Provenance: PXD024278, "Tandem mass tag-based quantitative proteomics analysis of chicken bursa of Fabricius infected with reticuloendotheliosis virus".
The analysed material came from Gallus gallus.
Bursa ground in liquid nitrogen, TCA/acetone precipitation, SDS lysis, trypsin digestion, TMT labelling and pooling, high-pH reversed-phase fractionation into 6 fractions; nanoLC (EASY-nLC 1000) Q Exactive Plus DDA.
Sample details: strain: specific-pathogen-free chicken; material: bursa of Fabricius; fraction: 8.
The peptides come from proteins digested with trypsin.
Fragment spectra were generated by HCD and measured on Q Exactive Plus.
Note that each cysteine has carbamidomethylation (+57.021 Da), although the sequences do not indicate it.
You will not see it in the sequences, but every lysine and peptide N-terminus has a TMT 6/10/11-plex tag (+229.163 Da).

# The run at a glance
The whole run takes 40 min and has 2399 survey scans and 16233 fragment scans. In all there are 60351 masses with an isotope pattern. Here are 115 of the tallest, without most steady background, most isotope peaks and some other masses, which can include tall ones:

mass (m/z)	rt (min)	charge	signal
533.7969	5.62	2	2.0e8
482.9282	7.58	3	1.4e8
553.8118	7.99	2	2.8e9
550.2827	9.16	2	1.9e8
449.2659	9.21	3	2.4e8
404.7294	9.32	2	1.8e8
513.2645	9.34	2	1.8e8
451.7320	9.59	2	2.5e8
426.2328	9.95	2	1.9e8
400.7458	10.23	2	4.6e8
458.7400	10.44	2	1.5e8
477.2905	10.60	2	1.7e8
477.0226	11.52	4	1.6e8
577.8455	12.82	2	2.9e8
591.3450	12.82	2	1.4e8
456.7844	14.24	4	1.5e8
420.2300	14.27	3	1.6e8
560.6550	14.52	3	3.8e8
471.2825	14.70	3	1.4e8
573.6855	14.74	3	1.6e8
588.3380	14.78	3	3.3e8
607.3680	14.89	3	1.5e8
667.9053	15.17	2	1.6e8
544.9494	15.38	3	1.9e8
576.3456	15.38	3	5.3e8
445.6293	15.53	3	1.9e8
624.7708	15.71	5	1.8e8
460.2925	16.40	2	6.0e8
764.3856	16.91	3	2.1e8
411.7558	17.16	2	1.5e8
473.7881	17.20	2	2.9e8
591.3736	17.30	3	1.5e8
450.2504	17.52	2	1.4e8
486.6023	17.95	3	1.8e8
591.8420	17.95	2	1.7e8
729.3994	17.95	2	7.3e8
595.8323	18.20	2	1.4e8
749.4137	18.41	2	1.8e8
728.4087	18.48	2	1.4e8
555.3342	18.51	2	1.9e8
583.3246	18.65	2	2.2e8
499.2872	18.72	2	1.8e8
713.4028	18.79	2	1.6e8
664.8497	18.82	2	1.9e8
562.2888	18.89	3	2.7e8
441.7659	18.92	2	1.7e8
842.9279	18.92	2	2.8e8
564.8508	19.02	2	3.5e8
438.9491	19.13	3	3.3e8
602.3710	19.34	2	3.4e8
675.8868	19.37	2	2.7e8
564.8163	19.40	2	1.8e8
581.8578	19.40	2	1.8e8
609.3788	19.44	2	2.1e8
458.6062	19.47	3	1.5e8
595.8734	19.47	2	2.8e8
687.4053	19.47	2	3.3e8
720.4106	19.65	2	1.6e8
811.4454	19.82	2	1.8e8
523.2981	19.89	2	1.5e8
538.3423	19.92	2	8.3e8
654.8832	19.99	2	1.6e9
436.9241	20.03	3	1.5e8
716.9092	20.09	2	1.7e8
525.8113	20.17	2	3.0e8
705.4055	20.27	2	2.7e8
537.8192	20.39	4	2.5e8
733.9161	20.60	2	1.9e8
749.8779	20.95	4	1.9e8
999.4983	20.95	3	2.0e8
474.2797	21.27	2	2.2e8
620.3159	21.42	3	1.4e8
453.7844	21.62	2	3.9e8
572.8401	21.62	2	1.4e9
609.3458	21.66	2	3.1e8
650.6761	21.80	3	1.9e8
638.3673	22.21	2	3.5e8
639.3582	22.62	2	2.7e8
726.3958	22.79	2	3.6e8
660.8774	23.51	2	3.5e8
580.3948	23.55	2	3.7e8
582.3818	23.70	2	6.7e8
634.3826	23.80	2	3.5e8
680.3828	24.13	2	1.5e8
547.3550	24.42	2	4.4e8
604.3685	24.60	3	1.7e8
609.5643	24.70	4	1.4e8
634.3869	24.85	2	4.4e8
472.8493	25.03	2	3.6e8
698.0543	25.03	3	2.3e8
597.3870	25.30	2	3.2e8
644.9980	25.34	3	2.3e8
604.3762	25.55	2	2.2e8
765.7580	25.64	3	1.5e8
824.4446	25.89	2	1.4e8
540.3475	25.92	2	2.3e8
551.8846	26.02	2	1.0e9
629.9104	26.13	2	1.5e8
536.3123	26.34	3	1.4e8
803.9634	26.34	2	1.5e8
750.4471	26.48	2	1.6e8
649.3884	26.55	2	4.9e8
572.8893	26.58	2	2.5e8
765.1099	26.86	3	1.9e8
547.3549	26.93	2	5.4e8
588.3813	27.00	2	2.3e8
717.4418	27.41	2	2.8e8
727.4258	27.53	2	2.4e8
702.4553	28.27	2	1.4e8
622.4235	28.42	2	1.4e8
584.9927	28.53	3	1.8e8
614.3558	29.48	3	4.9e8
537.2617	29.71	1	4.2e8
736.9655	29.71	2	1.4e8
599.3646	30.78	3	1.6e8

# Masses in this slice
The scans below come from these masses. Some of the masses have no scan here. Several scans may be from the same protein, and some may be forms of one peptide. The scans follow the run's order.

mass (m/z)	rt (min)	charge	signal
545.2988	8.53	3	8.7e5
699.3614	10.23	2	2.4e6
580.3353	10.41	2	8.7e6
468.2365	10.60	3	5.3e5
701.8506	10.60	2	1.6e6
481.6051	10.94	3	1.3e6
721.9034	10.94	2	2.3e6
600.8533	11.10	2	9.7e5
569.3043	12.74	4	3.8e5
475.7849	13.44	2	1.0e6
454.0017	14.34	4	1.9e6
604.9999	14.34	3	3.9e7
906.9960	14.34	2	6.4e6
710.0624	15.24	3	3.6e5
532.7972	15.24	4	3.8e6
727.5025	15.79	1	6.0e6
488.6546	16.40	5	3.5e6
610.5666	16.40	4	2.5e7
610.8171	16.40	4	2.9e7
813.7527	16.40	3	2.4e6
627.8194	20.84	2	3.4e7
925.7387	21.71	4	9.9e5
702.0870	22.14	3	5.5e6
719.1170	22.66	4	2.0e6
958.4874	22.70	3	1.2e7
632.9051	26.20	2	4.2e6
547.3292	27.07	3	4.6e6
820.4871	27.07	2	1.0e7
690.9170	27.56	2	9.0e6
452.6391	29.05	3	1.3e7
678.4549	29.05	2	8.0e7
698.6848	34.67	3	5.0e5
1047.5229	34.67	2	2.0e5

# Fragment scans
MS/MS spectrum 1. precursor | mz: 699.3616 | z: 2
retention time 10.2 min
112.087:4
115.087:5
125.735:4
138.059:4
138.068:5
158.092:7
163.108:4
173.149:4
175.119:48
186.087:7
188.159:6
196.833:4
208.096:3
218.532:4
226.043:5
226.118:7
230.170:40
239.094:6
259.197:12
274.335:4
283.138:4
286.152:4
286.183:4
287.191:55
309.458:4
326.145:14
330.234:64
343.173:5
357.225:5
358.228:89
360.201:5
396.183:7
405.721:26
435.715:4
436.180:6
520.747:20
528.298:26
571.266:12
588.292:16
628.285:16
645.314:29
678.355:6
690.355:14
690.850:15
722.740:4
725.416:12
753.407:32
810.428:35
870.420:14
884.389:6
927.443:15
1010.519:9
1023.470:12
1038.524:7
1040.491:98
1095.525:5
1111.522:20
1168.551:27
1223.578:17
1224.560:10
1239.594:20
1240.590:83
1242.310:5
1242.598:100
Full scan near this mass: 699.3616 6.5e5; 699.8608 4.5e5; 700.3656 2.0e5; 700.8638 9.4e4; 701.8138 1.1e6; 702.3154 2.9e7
Putative peptide: GAP(ox)GPQGPMGQR (confidence 55%)
Matched peaks:
175.119	y1
360.201	y3
588.292	y5
645.314	y6
870.420	y8
435.715	y8²⁺
927.443	y9
1040.491	y10
520.747	y10²⁺
1111.522	y11
287.191	b1
358.228	b2
528.298	b4
753.407	b6
810.428	b7
1038.524	b9
158.092	y1-NH3
286.152	y2-NH3
343.173	y3-NH3
571.266	y5-NH3
628.285	y6-NH3
1023.470	y10-NH3
259.197	a1
330.234	a2
725.416	a6
690.355	precursor-H2O²⁺
690.850	precursor-NH3²⁺
186.087	int. QG
226.118	int. PQ
283.138	int. GPQ
112.087	imm. R-NH3
230.170	intact tag

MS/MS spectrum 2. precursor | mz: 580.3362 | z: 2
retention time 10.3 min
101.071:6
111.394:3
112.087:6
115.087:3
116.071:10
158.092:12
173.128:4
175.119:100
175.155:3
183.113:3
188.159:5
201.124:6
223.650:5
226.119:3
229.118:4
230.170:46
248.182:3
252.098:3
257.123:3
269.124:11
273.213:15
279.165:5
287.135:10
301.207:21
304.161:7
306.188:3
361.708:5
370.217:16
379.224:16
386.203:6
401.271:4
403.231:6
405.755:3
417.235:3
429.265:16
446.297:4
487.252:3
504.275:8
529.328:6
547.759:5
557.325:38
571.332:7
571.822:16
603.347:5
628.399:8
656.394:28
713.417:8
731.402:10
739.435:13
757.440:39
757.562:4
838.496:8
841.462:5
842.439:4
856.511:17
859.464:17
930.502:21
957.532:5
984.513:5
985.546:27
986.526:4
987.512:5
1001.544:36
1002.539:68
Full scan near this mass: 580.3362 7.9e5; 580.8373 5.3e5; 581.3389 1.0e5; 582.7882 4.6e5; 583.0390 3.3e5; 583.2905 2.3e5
Putative peptide: AQQVTVER (confidence 99%)
Matched peaks:
175.119	y1
304.161	y2
403.231	y3
504.275	y4
603.347	y5
731.402	y6
859.464	y7
301.207	b1
429.265	b2
557.325	b3
656.394	b4
757.440	b5
856.511	b6
985.546	b7
158.092	y1-NH3
287.135	y2-NH3
386.203	y3-NH3
487.252	y4-NH3
841.462	y7-H2O
842.439	y7-NH3
739.435	b5-H2O
838.496	b6-H2O
273.213	a1
401.271	a2
529.328	a3
628.399	a4
571.332	precursor-H2O²⁺
571.822	precursor-NH3²⁺
173.128	int. VT-CO
183.113	int. VT-H2O
201.124	int. VT
229.118	int. VE
257.123	int. QQ
101.071	imm. Q
112.087	imm. R-NH3
230.170	intact tag

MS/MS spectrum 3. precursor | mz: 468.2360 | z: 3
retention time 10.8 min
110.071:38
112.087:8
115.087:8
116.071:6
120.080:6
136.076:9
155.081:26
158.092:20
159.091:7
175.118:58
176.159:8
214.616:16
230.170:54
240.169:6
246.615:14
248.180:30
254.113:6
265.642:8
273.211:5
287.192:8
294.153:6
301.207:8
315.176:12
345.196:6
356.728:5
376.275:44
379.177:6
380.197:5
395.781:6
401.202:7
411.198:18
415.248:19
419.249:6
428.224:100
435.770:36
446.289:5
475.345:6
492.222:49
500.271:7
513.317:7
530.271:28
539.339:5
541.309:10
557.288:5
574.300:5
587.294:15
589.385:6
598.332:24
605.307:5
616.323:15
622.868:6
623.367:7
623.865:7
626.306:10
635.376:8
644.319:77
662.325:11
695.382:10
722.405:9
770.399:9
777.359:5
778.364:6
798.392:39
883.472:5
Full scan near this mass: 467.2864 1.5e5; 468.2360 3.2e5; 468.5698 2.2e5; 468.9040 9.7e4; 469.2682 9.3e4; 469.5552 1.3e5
Putative peptide: GQDGGPGLP(ox)GM(ox)R (confidence 90%)
Matched peaks:
175.118	y1
379.177	y3
492.222	y4
246.615	y4²⁺
605.307	y5
662.325	y6
380.197	y7²⁺
287.192	b1
415.248	b2
530.271	b3
587.294	b4
644.319	b5
798.392	b7
158.092	y1-NH3
315.176	y3-CH4SO
428.224	y4-CH4SO
214.616	y4-CH4SO²⁺
541.309	y5-CH4SO
598.332	y6-CH4SO
695.382	y7-CH4SO
626.306	b5-H2O
616.323	a5
770.399	a7
112.087	imm. R-NH3
230.170	intact tag

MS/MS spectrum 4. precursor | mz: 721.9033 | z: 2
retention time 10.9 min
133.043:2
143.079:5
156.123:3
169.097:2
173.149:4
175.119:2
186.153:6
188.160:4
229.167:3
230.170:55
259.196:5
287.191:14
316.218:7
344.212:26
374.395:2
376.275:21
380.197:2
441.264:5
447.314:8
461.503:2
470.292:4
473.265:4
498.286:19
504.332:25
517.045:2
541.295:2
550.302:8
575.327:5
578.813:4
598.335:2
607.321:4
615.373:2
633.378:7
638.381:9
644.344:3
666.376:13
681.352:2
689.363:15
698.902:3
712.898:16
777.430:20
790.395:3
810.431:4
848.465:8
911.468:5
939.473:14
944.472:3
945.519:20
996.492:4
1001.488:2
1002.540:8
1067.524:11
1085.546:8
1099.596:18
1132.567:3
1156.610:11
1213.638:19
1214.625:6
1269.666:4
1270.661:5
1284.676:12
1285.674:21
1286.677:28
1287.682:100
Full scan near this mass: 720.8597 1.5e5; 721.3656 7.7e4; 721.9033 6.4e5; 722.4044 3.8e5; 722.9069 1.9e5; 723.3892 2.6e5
Putative peptide: GGPGPAGSEGAK (confidence 99%)
Matched peaks:
376.275	y1
447.314	y2
504.332	y3
633.378	y4
777.430	y6
848.465	y7
945.519	y8
473.265	y8²⁺
1002.540	y9
1099.596	y10
550.302	y10²⁺
1156.610	y11
578.813	y11²⁺
287.191	b1
344.212	b2
441.264	b3
498.286	b4
666.376	b6
810.431	b8
939.473	b9
996.492	b10
1067.524	b11
615.373	y4-H2O
541.295	y10-H2O²⁺
259.196	a1
316.218	a2
470.292	a4
638.381	a6
712.898	precursor-H2O²⁺
169.097	int. PA
230.170	intact tag

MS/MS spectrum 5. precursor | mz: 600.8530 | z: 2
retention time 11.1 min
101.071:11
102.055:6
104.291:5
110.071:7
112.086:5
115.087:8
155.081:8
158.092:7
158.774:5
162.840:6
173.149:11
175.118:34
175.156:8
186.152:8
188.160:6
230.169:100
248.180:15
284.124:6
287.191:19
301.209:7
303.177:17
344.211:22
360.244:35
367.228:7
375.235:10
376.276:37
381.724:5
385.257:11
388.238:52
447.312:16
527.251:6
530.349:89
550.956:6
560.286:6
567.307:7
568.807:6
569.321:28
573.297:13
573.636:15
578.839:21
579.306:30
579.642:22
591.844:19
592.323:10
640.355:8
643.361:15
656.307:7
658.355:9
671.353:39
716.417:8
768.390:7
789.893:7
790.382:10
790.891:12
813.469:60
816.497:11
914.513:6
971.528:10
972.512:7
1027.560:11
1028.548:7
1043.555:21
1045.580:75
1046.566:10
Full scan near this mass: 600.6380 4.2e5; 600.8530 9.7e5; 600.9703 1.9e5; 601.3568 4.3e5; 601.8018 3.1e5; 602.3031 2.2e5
Putative peptide: GTPGEPGK (confidence 60%)
Matched peaks:
376.276	y1
530.349	y3
716.417	y5
813.469	y6
914.513	y7
287.191	b1
388.238	b2
671.353	b5
360.244	a2
643.361	a5
591.844	precursor-H2O²⁺
284.124	int. PGE
102.055	imm. E
230.169	intact tag

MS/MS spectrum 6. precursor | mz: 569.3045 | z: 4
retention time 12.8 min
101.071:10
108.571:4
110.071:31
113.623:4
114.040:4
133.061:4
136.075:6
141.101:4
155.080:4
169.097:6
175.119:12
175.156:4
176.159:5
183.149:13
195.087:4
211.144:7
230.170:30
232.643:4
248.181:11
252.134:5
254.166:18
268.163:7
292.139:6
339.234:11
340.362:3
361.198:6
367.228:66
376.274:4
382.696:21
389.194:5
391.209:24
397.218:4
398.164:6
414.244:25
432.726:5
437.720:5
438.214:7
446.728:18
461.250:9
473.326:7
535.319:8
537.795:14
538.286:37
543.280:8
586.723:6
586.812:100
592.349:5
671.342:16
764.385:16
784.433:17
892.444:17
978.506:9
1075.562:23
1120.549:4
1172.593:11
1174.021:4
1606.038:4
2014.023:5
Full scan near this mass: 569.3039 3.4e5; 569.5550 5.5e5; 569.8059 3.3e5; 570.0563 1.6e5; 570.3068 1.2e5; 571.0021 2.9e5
Putative peptide: HPAGGDQPLPPGHIQEPAAR (confidence 99%)
Matched peaks:
175.119	y1
414.244	y4
543.280	y5
671.342	y6
784.433	y7
461.250	y8²⁺
978.506	y9
1075.562	y10
538.286	y10²⁺
586.812	y11²⁺
367.228	b1
232.643	b2²⁺
535.319	b3
268.163	b3²⁺
592.349	b4
764.385	b6
382.696	b6²⁺
892.444	b7
446.728	b7²⁺
397.218	y4-NH3
437.720	b7-H2O²⁺
438.214	b7-NH3²⁺
339.234	a1
141.101	int. PA-CO
155.080	int. PG
169.097	int. PA
183.149	int. PL-CO
195.087	int. GH
211.144	int. PL
252.134	int. PPG
292.139	int. PGH
389.194	int. PPGH
398.164	int. GDQP
101.071	imm. Q
110.071	imm. H
230.170	intact tag

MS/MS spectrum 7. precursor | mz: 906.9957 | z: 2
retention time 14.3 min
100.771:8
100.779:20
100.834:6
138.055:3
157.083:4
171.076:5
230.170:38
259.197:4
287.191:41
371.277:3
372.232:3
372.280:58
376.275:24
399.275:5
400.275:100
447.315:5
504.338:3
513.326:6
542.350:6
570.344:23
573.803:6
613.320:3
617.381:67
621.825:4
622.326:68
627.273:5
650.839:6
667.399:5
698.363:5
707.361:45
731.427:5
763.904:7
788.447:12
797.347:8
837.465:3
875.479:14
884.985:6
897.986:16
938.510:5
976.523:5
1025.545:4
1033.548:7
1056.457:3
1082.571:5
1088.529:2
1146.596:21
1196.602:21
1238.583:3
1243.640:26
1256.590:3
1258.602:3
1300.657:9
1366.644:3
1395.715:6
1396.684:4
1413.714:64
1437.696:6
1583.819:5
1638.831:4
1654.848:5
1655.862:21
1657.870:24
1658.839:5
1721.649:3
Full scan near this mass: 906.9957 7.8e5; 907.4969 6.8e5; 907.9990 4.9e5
Putative peptide: GLP(ox)GPP(ox)GTSGNP(ox)GAK (confidence 90%)
Matched peaks:
376.275	y1
447.315	y2
504.338	y3
617.381	y4
731.427	y5
788.447	y6
875.479	y7
976.523	y8
1033.548	y9
1146.596	y10
573.803	y10²⁺
1243.640	y11
622.326	y11²⁺
1300.657	y12
650.839	y12²⁺
1413.714	y13
707.361	y13²⁺
763.904	y14²⁺
287.191	b1
400.275	b2
513.326	b3
570.344	b4
667.399	b5
837.465	b7
938.510	b8
1025.545	b9
1082.571	b10
1196.602	b11
1437.696	b14
613.320	y11-H2O²⁺
1395.715	y13-H2O
1396.684	y13-NH3
698.363	y13-H2O²⁺
259.197	a1
372.280	a2
542.350	a4
897.986	precursor-H2O²⁺
171.076	int. P(ox)G
230.170	intact tag

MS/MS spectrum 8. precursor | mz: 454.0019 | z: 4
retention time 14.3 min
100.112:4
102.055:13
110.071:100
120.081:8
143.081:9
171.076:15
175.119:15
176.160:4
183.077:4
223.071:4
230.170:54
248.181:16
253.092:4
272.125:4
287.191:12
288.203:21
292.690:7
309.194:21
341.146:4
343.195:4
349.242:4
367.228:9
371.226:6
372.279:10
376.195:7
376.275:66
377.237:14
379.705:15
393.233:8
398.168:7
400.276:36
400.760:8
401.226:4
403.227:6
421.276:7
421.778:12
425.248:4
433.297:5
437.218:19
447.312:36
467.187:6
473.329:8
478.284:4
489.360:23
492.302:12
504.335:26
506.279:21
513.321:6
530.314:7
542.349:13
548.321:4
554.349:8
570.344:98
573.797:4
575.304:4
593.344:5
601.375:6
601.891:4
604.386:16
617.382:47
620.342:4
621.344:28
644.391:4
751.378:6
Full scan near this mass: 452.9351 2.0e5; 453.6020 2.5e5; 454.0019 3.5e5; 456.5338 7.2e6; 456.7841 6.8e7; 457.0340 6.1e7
Same neutral mass as scan 7, at another charge and at about the same time. The peaks in common include scan 7's b2, b3, b4, y1, y2, y3, y4 and y10²⁺.
Putative peptide: GLP(ox)GPP(ox)GTSGNP(ox)GAK (confidence 70%)
Matched peaks:
376.275	y1
447.312	y2
504.335	y3
617.382	y4
309.194	y4²⁺
573.797	y10²⁺
287.191	b1
400.276	b2
513.321	b3
570.344	b4
372.279	a2
542.349	a4
272.125	int. P(ox)GT
230.170	intact tag

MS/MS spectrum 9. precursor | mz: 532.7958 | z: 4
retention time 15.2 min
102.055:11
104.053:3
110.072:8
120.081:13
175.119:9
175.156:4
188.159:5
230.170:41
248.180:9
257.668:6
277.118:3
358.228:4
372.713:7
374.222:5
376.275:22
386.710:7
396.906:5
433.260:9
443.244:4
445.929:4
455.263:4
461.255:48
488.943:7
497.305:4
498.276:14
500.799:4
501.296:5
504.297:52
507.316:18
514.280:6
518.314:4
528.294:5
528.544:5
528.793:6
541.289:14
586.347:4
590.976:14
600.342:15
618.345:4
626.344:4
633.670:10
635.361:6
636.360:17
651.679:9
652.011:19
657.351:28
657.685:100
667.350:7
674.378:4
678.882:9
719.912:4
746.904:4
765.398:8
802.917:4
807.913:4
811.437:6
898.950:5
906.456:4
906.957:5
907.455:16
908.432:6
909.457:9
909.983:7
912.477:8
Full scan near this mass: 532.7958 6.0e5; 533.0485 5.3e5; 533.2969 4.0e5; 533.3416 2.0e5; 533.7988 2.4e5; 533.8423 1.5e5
Putative peptide: QREESKFEEMK (confidence 99%)
Matched peaks:
376.275	y1
507.316	y2
636.360	y3
765.398	y4
912.477	y5
635.361	y6²⁺
678.882	y7²⁺
807.913	y9²⁺
358.228	b1
257.668	b2²⁺
386.710	b4²⁺
455.263	b7³⁺
746.904	b8²⁺
498.276	b8³⁺
811.437	b9²⁺
541.289	b9³⁺
618.345	y3-H2O
497.305	b2-NH3
626.344	b3-NH3
600.342	b6-NH3²⁺
802.917	b9-NH3²⁺
528.294	precursor-H2O⁴⁺
528.544	precursor-NH3⁴⁺
102.055	imm. E
104.053	imm. M
120.081	imm. F
230.170	intact tag
528.793	precursor-NH3⁴⁺ isotope

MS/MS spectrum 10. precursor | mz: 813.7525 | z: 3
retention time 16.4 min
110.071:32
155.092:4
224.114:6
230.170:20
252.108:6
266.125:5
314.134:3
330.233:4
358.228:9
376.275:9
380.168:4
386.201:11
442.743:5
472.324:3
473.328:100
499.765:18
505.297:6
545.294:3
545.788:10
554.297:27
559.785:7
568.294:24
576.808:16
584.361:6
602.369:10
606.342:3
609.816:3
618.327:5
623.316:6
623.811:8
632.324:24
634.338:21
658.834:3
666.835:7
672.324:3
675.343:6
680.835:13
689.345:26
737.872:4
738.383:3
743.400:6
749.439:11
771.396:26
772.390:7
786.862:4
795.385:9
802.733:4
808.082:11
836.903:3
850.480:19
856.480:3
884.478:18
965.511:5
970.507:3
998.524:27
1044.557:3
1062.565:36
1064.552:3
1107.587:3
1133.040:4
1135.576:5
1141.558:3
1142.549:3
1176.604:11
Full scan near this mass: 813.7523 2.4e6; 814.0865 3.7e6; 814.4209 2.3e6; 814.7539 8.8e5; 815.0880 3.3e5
Putative peptide: QFEHLNHQNPDTFEPK (confidence 99%)
Matched peaks:
376.275	y1
473.328	y2
602.369	y3
749.439	y4
850.480	y5
965.511	y6
1062.565	y7
1176.604	y8
358.228	b1
505.297	b2
634.338	b3
771.396	b4
386.201	b4²⁺
884.478	b5
442.743	b5²⁺
998.524	b6
499.765	b6²⁺
1135.576	b7
568.294	b7²⁺
632.324	b8²⁺
689.345	b9²⁺
737.872	b10²⁺
795.385	b11²⁺
584.361	y3-H2O
1044.557	y7-H2O
559.785	b7-NH3²⁺
623.316	b8-H2O²⁺
623.811	b8-NH3²⁺
680.835	b9-NH3²⁺
836.903	b12-H2O²⁺
330.233	a1
606.342	a3
743.400	a4
856.480	a5
1107.587	a7
808.082	precursor-NH3³⁺
224.114	int. NH-CO
252.108	int. NH
266.125	int. HQ
314.134	int. PDT
380.168	int. NHQ
110.071	imm. H
230.170	intact tag

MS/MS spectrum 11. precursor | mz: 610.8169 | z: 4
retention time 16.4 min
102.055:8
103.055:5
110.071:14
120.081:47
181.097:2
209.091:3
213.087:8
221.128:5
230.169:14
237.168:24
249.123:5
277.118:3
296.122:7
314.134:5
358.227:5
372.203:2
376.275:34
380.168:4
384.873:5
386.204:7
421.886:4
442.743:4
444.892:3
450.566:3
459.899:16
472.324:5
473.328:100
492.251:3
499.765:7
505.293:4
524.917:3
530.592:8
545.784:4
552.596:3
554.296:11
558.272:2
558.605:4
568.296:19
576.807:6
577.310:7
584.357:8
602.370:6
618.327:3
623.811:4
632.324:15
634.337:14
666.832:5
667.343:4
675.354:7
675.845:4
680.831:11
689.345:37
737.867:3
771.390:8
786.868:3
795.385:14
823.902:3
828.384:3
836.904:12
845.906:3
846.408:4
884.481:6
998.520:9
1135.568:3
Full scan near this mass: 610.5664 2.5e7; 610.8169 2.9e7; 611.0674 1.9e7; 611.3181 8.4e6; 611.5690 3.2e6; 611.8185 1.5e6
Putative peptide: QFEHLNHQNPDTFEPK isolated at M+1 (confidence 99%)
Matched peaks:
376.275	y1
473.328	y2
237.168	y2²⁺
602.370	y3
358.227	b1
505.293	b2
634.337	b3
771.390	b4
386.204	b4²⁺
884.481	b5
442.743	b5²⁺
998.520	b6
499.765	b6²⁺
1135.568	b7
568.296	b7²⁺
632.324	b8²⁺
421.886	b8³⁺
689.345	b9²⁺
459.899	b9³⁺
737.867	b10²⁺
492.251	b10³⁺
795.385	b11²⁺
530.592	b11³⁺
845.906	b12²⁺
584.357	y3-H2O
623.811	b8-NH3²⁺
680.831	b9-NH3²⁺
786.868	b11-NH3²⁺
836.904	b12-H2O²⁺
213.087	int. PD
221.128	int. TF-CO
249.123	int. TF
277.118	int. FE
296.122	int. PDT-H2O
314.134	int. PDT
380.168	int. NHQ
102.055	imm. E
110.071	imm. H
120.081	imm. F
230.169	intact tag
846.408	b12²⁺ isotope

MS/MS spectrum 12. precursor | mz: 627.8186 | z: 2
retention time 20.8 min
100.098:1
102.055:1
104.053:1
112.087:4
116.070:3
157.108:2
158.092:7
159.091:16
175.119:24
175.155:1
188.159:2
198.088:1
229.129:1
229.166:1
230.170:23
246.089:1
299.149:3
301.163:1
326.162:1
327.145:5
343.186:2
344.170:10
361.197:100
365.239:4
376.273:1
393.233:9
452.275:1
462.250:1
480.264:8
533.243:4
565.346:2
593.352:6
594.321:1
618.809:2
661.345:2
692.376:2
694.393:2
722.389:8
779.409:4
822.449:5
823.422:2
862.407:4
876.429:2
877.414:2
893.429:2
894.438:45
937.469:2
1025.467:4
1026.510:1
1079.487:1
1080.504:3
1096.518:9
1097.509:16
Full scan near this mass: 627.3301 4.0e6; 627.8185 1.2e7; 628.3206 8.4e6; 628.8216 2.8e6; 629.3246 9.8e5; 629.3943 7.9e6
Putative peptide: YSLEGDWR (confidence 99%)
Matched peaks:
175.119	y1
361.197	y2
533.243	y4
862.407	y7
393.233	b1
480.264	b2
593.352	b3
722.389	b4
779.409	b5
894.438	b6
157.108	y1-H2O
158.092	y1-NH3
343.186	y2-H2O
344.170	y2-NH3
462.250	b2-H2O
876.429	b6-H2O
365.239	a1
694.393	a4
618.809	precursor-H2O²⁺
102.055	imm. E
112.087	imm. R-NH3
159.091	imm. W
230.170	intact tag

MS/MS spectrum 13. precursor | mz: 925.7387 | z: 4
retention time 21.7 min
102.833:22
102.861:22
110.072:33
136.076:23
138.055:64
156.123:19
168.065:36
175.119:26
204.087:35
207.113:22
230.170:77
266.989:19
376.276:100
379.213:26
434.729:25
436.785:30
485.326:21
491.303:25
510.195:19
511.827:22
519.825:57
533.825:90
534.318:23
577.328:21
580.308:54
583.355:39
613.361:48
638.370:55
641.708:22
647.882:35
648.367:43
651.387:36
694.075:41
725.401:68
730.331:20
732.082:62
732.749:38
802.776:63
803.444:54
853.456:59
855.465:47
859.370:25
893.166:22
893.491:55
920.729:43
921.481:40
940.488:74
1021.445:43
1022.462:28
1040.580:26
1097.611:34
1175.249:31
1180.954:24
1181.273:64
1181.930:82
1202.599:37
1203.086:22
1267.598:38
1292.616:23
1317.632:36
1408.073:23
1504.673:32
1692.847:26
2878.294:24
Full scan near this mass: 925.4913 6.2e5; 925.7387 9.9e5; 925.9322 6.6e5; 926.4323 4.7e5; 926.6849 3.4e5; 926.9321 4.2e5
Putative peptide: VKGEGHVEGEKIENPDTGLYYDEYLR isolated at M+2 (confidence 85%)
Matched peaks:
175.119	y1
580.308	y4
1021.445	y7
1292.616	y10
1504.673	y12
1202.599	y18²⁺
436.785	b4²⁺
533.825	b6²⁺
583.355	b7²⁺
647.882	b8²⁺
613.361	b11³⁺
694.075	b13³⁺
1097.611	b14²⁺
732.082	b14³⁺
802.776	b16³⁺
855.465	b18³⁺
893.166	b19³⁺
920.729	precursor-H2O⁴⁺
110.072	imm. H
136.076	imm. Y
230.170	intact tag

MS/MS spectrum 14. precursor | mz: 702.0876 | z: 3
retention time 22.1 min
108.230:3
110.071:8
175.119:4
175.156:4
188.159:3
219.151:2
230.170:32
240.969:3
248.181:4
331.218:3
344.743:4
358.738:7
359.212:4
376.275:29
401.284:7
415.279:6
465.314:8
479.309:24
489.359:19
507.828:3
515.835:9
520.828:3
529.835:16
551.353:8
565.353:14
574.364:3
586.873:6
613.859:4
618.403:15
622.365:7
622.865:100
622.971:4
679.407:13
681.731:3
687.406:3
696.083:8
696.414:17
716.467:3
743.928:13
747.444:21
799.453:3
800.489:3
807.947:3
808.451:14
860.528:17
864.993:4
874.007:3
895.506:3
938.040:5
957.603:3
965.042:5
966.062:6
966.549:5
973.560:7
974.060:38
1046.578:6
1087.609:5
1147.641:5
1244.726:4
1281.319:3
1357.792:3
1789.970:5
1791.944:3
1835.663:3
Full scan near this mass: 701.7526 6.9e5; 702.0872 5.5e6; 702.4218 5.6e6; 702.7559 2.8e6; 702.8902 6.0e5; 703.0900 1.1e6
Putative peptide: EKLQTADIEEIK (confidence 99%)
Matched peaks:
376.275	y1
489.359	y2
618.403	y3
747.444	y4
860.528	y5
1147.641	y8
359.212	b1
716.467	b2
358.738	b2²⁺
415.279	b3²⁺
957.603	b4
479.309	b4²⁺
529.835	b5²⁺
565.353	b6²⁺
1244.726	b7
622.865	b7²⁺
1357.792	b8
679.407	b8²⁺
743.928	b9²⁺
808.451	b10²⁺
864.993	b11²⁺
520.828	b5-H2O²⁺
613.859	b7-H2O²⁺
799.453	b10-H2O²⁺
331.218	a1
696.083	precursor-H2O³⁺
696.414	precursor-NH3³⁺
230.170	intact tag

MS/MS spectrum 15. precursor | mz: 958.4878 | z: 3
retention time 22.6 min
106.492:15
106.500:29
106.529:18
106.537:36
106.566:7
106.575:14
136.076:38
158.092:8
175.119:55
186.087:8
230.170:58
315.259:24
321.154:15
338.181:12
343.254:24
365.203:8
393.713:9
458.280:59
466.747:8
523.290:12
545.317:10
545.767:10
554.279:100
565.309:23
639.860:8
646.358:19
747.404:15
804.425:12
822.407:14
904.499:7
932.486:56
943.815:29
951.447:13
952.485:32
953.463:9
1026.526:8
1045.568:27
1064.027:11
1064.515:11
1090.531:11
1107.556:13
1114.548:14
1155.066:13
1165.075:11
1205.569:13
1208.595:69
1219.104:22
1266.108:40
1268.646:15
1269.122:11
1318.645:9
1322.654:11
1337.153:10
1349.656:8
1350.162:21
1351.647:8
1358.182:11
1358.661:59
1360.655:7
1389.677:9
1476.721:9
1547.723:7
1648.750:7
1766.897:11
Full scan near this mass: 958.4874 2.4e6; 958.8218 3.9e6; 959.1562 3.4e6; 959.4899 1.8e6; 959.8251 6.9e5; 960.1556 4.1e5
Putative peptide: IDSTTGQIYTASALDREQEQVYR (confidence 99%)
Matched peaks:
175.119	y1
338.181	y2
565.309	y4
822.407	y6
951.447	y7
1107.556	y8
554.279	y8²⁺
1064.027	y18²⁺
1114.548	y19²⁺
1165.075	y20²⁺
1208.595	y21²⁺
1266.108	y22²⁺
343.254	b1
458.280	b2
545.317	b3
646.358	b4
747.404	b5
804.425	b6
932.486	b7
1045.568	b8
1766.897	b15
1026.526	b17²⁺
1155.066	b19²⁺
1219.104	b20²⁺
1268.646	b21²⁺
1350.162	b22²⁺
158.092	y1-NH3
321.154	y2-NH3
1090.531	y8-NH3
545.767	y8-NH3²⁺
1205.569	y9-NH3
1318.645	y10-NH3
1389.677	y11-NH3
1476.721	y12-NH3
1547.723	y13-NH3
315.259	a1
952.485	precursor-H2O³⁺
186.087	int. GQ
136.076	imm. Y
230.170	intact tag

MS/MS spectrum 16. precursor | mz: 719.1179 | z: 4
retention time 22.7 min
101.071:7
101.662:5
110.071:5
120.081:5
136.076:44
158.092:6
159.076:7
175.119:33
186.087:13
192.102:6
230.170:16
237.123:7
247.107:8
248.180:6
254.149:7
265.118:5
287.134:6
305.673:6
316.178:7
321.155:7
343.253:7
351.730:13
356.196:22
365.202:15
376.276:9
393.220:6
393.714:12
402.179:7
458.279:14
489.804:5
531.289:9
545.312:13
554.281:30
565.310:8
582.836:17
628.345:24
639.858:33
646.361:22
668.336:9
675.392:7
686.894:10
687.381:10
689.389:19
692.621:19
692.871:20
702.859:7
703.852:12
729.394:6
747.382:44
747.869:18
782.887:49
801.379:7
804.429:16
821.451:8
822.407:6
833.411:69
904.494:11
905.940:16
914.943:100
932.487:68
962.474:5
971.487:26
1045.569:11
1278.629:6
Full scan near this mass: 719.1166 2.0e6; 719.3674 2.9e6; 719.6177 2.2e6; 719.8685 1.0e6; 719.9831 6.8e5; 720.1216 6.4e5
Same neutral mass as scan 15, in a different charge state and at about the same time. Recurring here: scan 15's b4, b6, b7, b8, y1, y4, y6 and y8²⁺.
Putative peptide: IDSTTGQIYTASALDREQEQVYR (confidence 99%)
Matched peaks:
175.119	y1
565.310	y4
822.407	y6
554.281	y8²⁺
668.336	y10²⁺
703.852	y11²⁺
782.887	y13²⁺
833.411	y14²⁺
914.943	y15²⁺
971.487	y16²⁺
343.253	b1
458.279	b2
545.312	b3
646.361	b4
804.429	b6
932.487	b7
1045.569	b8
158.092	y1-NH3
321.155	y2-NH3
905.940	y15-H2O²⁺
962.474	y16-H2O²⁺
628.345	b4-H2O
729.394	b5-H2O
904.494	a7
159.076	int. TG
186.087	int. GQ
237.123	int. YT-CO
247.107	int. YT-H2O
265.118	int. YT
287.134	int. TGQ
101.071	imm. Q
136.076	imm. Y
230.170	intact tag

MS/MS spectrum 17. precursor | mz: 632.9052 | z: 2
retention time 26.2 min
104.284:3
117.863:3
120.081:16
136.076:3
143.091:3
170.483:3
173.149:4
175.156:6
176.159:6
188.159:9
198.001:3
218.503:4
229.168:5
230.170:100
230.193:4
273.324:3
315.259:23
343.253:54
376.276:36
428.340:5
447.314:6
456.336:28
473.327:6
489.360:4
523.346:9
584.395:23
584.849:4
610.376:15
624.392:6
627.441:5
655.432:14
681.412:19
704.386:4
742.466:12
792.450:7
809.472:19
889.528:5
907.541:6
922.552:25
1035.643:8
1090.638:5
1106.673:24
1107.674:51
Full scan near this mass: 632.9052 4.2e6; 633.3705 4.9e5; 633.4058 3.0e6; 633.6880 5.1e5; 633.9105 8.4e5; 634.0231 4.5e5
Putative peptide: LLQASFK (confidence 80%); LIQASFK (confidence 20%)
Matched peaks under the best match:
376.276	y1
523.346	y2
610.376	y3
681.412	y4
809.472	y5
922.552	y6
343.253	b1
456.336	b2
584.395	b3
655.432	b4
742.466	b5
889.528	b6
792.450	y5-NH3
315.259	a1
428.340	a2
627.441	a4
624.392	precursor-NH3²⁺
120.081	imm. F
230.170	intact tag

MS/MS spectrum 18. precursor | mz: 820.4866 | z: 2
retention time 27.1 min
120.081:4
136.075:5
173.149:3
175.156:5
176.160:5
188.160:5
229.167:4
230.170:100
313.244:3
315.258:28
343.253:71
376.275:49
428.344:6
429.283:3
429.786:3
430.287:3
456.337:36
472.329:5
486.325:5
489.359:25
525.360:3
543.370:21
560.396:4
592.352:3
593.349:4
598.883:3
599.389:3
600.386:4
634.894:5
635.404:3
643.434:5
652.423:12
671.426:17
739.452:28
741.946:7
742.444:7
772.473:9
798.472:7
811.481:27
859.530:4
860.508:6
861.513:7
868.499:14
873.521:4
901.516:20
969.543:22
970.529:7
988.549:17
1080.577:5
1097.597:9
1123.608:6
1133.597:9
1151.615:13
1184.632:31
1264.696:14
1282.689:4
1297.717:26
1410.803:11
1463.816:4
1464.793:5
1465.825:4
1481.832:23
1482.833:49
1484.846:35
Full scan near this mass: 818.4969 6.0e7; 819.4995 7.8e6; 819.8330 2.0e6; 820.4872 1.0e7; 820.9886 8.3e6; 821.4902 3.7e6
Putative peptide: LLSQTESYLK (confidence 99%)
Matched peaks:
376.275	y1
489.359	y2
652.423	y3
739.452	y4
868.499	y5
969.543	y6
1097.597	y7
1184.632	y8
1297.717	y9
343.253	b1
456.337	b2
543.370	b3
671.426	b4
772.473	b5
901.516	b6
988.549	b7
1151.615	b8
1264.696	b9
472.329	y2-NH3
1080.577	y7-NH3
525.360	b3-H2O
970.529	b7-H2O
1133.597	b8-H2O
315.258	a1
428.344	a2
643.434	a4
873.521	a6
811.481	precursor-H2O²⁺
136.075	imm. Y
230.170	intact tag

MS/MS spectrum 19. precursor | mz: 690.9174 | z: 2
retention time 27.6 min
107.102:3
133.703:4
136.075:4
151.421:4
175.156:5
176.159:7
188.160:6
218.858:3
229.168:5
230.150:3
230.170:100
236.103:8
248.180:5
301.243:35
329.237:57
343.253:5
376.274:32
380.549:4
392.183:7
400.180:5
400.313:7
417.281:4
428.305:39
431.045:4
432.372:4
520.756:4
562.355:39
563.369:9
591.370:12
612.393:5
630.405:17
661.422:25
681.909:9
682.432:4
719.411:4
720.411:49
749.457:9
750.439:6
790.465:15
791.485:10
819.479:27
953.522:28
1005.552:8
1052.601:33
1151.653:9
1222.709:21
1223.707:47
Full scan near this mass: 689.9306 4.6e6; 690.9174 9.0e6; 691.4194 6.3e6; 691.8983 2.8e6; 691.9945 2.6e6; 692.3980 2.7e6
Putative peptide: VVYEVWK (confidence 99%)
Matched peaks:
376.274	y1
562.355	y2
661.422	y3
790.465	y4
953.522	y5
1052.601	y6
329.237	b1
428.305	b2
591.370	b3
720.411	b4
819.479	b5
1005.552	b6
301.243	a1
400.313	a2
563.369	a3
791.485	a5
681.909	precursor-H2O²⁺
392.183	int. VYE
136.075	imm. Y
230.170	intact tag

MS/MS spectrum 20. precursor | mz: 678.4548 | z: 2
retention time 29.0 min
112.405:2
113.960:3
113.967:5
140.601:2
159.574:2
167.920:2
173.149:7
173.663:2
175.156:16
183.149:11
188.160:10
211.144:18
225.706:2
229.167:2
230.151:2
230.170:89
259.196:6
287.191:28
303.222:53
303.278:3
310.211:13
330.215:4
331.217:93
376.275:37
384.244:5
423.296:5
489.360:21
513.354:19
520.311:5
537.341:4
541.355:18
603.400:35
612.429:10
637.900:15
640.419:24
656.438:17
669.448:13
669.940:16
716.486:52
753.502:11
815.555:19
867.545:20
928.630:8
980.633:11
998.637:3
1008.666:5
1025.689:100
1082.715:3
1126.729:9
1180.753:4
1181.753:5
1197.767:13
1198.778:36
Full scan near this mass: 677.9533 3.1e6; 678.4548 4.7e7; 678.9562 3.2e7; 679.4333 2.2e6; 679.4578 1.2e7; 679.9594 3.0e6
Putative peptide: TPLVLNLK (confidence 99%)
Matched peaks:
376.275	y1
489.360	y2
603.400	y3
716.486	y4
815.555	y5
928.630	y6
1025.689	y7
513.354	y7²⁺
331.217	b1
541.355	b3
640.419	b4
753.502	b5
867.545	b6
980.633	b7
1008.666	y7-NH3
303.222	a1
612.429	a4
669.448	precursor-H2O²⁺
669.940	precursor-NH3²⁺
183.149	int. PL-CO
211.144	int. PL
310.211	int. PLV
423.296	int. PLVL
537.341	int. PLVLN
230.170	intact tag

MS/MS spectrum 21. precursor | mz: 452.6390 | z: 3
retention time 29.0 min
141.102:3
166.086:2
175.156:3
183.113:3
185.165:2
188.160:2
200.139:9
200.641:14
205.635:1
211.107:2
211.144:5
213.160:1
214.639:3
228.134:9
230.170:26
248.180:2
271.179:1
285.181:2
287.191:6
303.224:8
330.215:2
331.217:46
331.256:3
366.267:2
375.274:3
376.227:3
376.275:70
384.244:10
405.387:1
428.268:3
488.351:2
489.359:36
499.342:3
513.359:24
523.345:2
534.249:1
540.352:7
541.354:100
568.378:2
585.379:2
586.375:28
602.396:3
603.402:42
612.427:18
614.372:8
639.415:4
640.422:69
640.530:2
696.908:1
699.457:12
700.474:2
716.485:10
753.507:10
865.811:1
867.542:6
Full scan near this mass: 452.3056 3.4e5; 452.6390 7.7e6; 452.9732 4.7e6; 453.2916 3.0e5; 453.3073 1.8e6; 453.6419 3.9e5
The same neutral mass as scan 20, in a different charge state and at about the same time. The peaks in common include scan 20's b3, b4, b5, b6, y1, y2, y3 and y4.
Putative peptide: TPLVLNLK (confidence 99%)
Matched peaks:
376.275	y1
489.359	y2
603.402	y3
716.485	y4
331.217	b1
428.268	b2
541.354	b3
640.422	b4
753.507	b5
867.542	b6
586.375	y3-NH3
699.457	y4-NH3
523.345	b3-H2O
303.224	a1
612.427	a4
185.165	int. LV-CO
200.139	int. LN-CO
211.144	int. PL
213.160	int. LV
228.134	int. LN
230.170	intact tag

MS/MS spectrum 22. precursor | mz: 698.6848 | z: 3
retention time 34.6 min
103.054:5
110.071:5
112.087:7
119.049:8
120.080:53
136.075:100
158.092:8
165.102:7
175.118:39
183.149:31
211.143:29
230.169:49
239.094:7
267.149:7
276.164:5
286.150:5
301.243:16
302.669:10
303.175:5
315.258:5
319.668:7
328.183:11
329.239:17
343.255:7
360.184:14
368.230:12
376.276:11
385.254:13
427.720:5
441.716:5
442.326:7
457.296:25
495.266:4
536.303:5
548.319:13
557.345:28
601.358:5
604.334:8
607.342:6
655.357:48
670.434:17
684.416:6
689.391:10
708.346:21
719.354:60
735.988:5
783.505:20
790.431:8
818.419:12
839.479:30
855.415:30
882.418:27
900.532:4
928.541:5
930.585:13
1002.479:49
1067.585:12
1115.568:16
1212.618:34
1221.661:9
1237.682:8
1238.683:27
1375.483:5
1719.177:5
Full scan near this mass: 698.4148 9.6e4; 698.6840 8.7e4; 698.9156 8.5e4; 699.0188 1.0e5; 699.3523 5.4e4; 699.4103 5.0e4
Putative peptide: LNM(ox)DYPLFFCYPLR (confidence 99%)
Matched peaks:
175.118	y1
385.254	y3
548.319	y4
708.346	y5
855.415	y6
1002.479	y7
1115.568	y8
1212.618	y9
343.255	b1
457.296	b2
604.334	b3
719.354	b4
882.418	b5
158.092	y1-NH3
368.230	y3-NH3
655.357	b4-CH4SO
818.419	b5-CH4SO
315.258	a1
183.149	int. PL-CO
211.143	int. PL
112.087	imm. R-NH3
120.080	imm. F
136.075	imm. Y
230.169	intact tag

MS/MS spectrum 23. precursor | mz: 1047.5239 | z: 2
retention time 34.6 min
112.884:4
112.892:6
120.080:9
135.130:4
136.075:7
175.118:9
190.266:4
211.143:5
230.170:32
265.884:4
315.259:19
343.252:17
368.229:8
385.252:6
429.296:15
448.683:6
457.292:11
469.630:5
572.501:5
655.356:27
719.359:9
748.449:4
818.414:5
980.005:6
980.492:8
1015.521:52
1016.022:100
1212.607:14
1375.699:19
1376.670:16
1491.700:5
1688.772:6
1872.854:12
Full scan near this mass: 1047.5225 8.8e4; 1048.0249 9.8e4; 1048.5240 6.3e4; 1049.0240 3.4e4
Same neutral mass as scan 22, at another charge and at about the same time. Recurring here: scan 22's b1, b2, b4, y1, y3 and y9.
Putative peptide: LNM(ox)DYPLFFCYPLR (confidence 90%)
Matched peaks:
175.118	y1
385.252	y3
1212.607	y9
1375.699	y10
343.252	b1
457.292	b2
719.359	b4
368.229	y3-NH3
655.356	b4-CH4SO
818.414	b5-CH4SO
315.259	a1
429.296	a2
1015.521	precursor-CH4SO²⁺
120.080	imm. F
136.075	imm. Y
230.170	intact tag
1016.022	precursor-CH4SO²⁺ isotope

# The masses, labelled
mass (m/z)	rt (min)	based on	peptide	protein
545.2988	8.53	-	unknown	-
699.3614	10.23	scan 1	GAP(ox)GPQGPMGQR (uncertain)	a variant or close relative of COL3A1, if the peptide is right
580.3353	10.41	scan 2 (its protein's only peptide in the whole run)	AQQVTVER	FAM114A1 (rests on one peptide)
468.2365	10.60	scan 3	GQDGGPGLP(ox)GM(ox)R	COL3A1
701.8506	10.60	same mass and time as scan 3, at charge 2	GQDGGPGLP(ox)GM(ox)R	COL3A1
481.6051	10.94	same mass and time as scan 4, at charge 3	GGPGPAGSEGAK	COL3A1
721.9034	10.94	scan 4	GGPGPAGSEGAK	COL3A1
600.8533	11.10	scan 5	GTPGEPGK (uncertain)	COL3A1, if the peptide is right
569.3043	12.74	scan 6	HPAGGDQPLPPGHIQEPAAR	NUCB2
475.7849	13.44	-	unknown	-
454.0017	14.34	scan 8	GLP(ox)GPP(ox)GTSGNP(ox)GAK (uncertain)	COL3A1, if the peptide is right
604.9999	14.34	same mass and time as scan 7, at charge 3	GLP(ox)GPP(ox)GTSGNP(ox)GAK	COL3A1
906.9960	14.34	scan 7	GLP(ox)GPP(ox)GTSGNP(ox)GAK	COL3A1
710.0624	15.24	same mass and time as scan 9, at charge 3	QREESKFEEMK	NUCB2
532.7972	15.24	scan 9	QREESKFEEMK	NUCB2
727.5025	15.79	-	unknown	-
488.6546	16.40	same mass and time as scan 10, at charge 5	QFEHLNHQNPDTFEPK	NUCB2
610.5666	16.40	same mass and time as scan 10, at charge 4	QFEHLNHQNPDTFEPK	NUCB2
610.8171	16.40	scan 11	QFEHLNHQNPDTFEPK isolated at M+1	NUCB2
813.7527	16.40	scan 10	QFEHLNHQNPDTFEPK	NUCB2
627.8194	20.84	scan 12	YSLEGDWR	CDH17
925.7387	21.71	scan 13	VKGEGHVEGEKIENPDTGLYYDEYLR isolated at M+2	NUCB2
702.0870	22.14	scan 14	EKLQTADIEEIK	NUCB2
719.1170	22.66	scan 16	IDSTTGQIYTASALDREQEQVYR	CDH17
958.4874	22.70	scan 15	IDSTTGQIYTASALDREQEQVYR	CDH17
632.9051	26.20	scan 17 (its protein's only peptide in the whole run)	LLQASFK (I or L uncertain)	MAPRE2 (or a close relative) (rests on one peptide)
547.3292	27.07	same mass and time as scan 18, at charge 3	LLSQTESYLK	NCBP1
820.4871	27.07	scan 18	LLSQTESYLK	NCBP1
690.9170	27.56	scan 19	VVYEVWK	NCBP1
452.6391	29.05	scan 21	TPLVLNLK	CDH17
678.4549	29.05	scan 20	TPLVLNLK	CDH17
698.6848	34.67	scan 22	LNM(ox)DYPLFFCYPLR	CDH17
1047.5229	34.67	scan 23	LNM(ox)DYPLFFCYPLR	CDH17

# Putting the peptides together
- Scans 3, 4 and 7: 3 peptides of Collagen alpha-1(III) chain (Fragments) (COL3A1, P12105). These scans cover residues 413-427, 524-535 and 695-706 of its 1262 residues. Scans 1, 5 and 8 may belong here too.
- Scans 6, 9, 10, 11, 13 and 14: 5 peptides of Nucleobindin 2 (NUCB2, A0A8V0ZSE1). These scans cover residues 37-62, 76-87, 141-156, 204-214 and 433-452 of its 458 residues.
- Scans 12, 15, 16, 20, 21, 22 and 23: 4 peptides of Cadherin-17 (CDH17, A0A8V0YEJ3). These scans cover residues 599-606, 611-633, 650-657 and 666-679 of its 835 residues.
- Scans 18 and 19: 2 peptides of Nuclear cap-binding protein subunit 1 (NCBP1, Q5ZJZ6). These scans cover residues 197-206 and 591-597 of its 793 residues.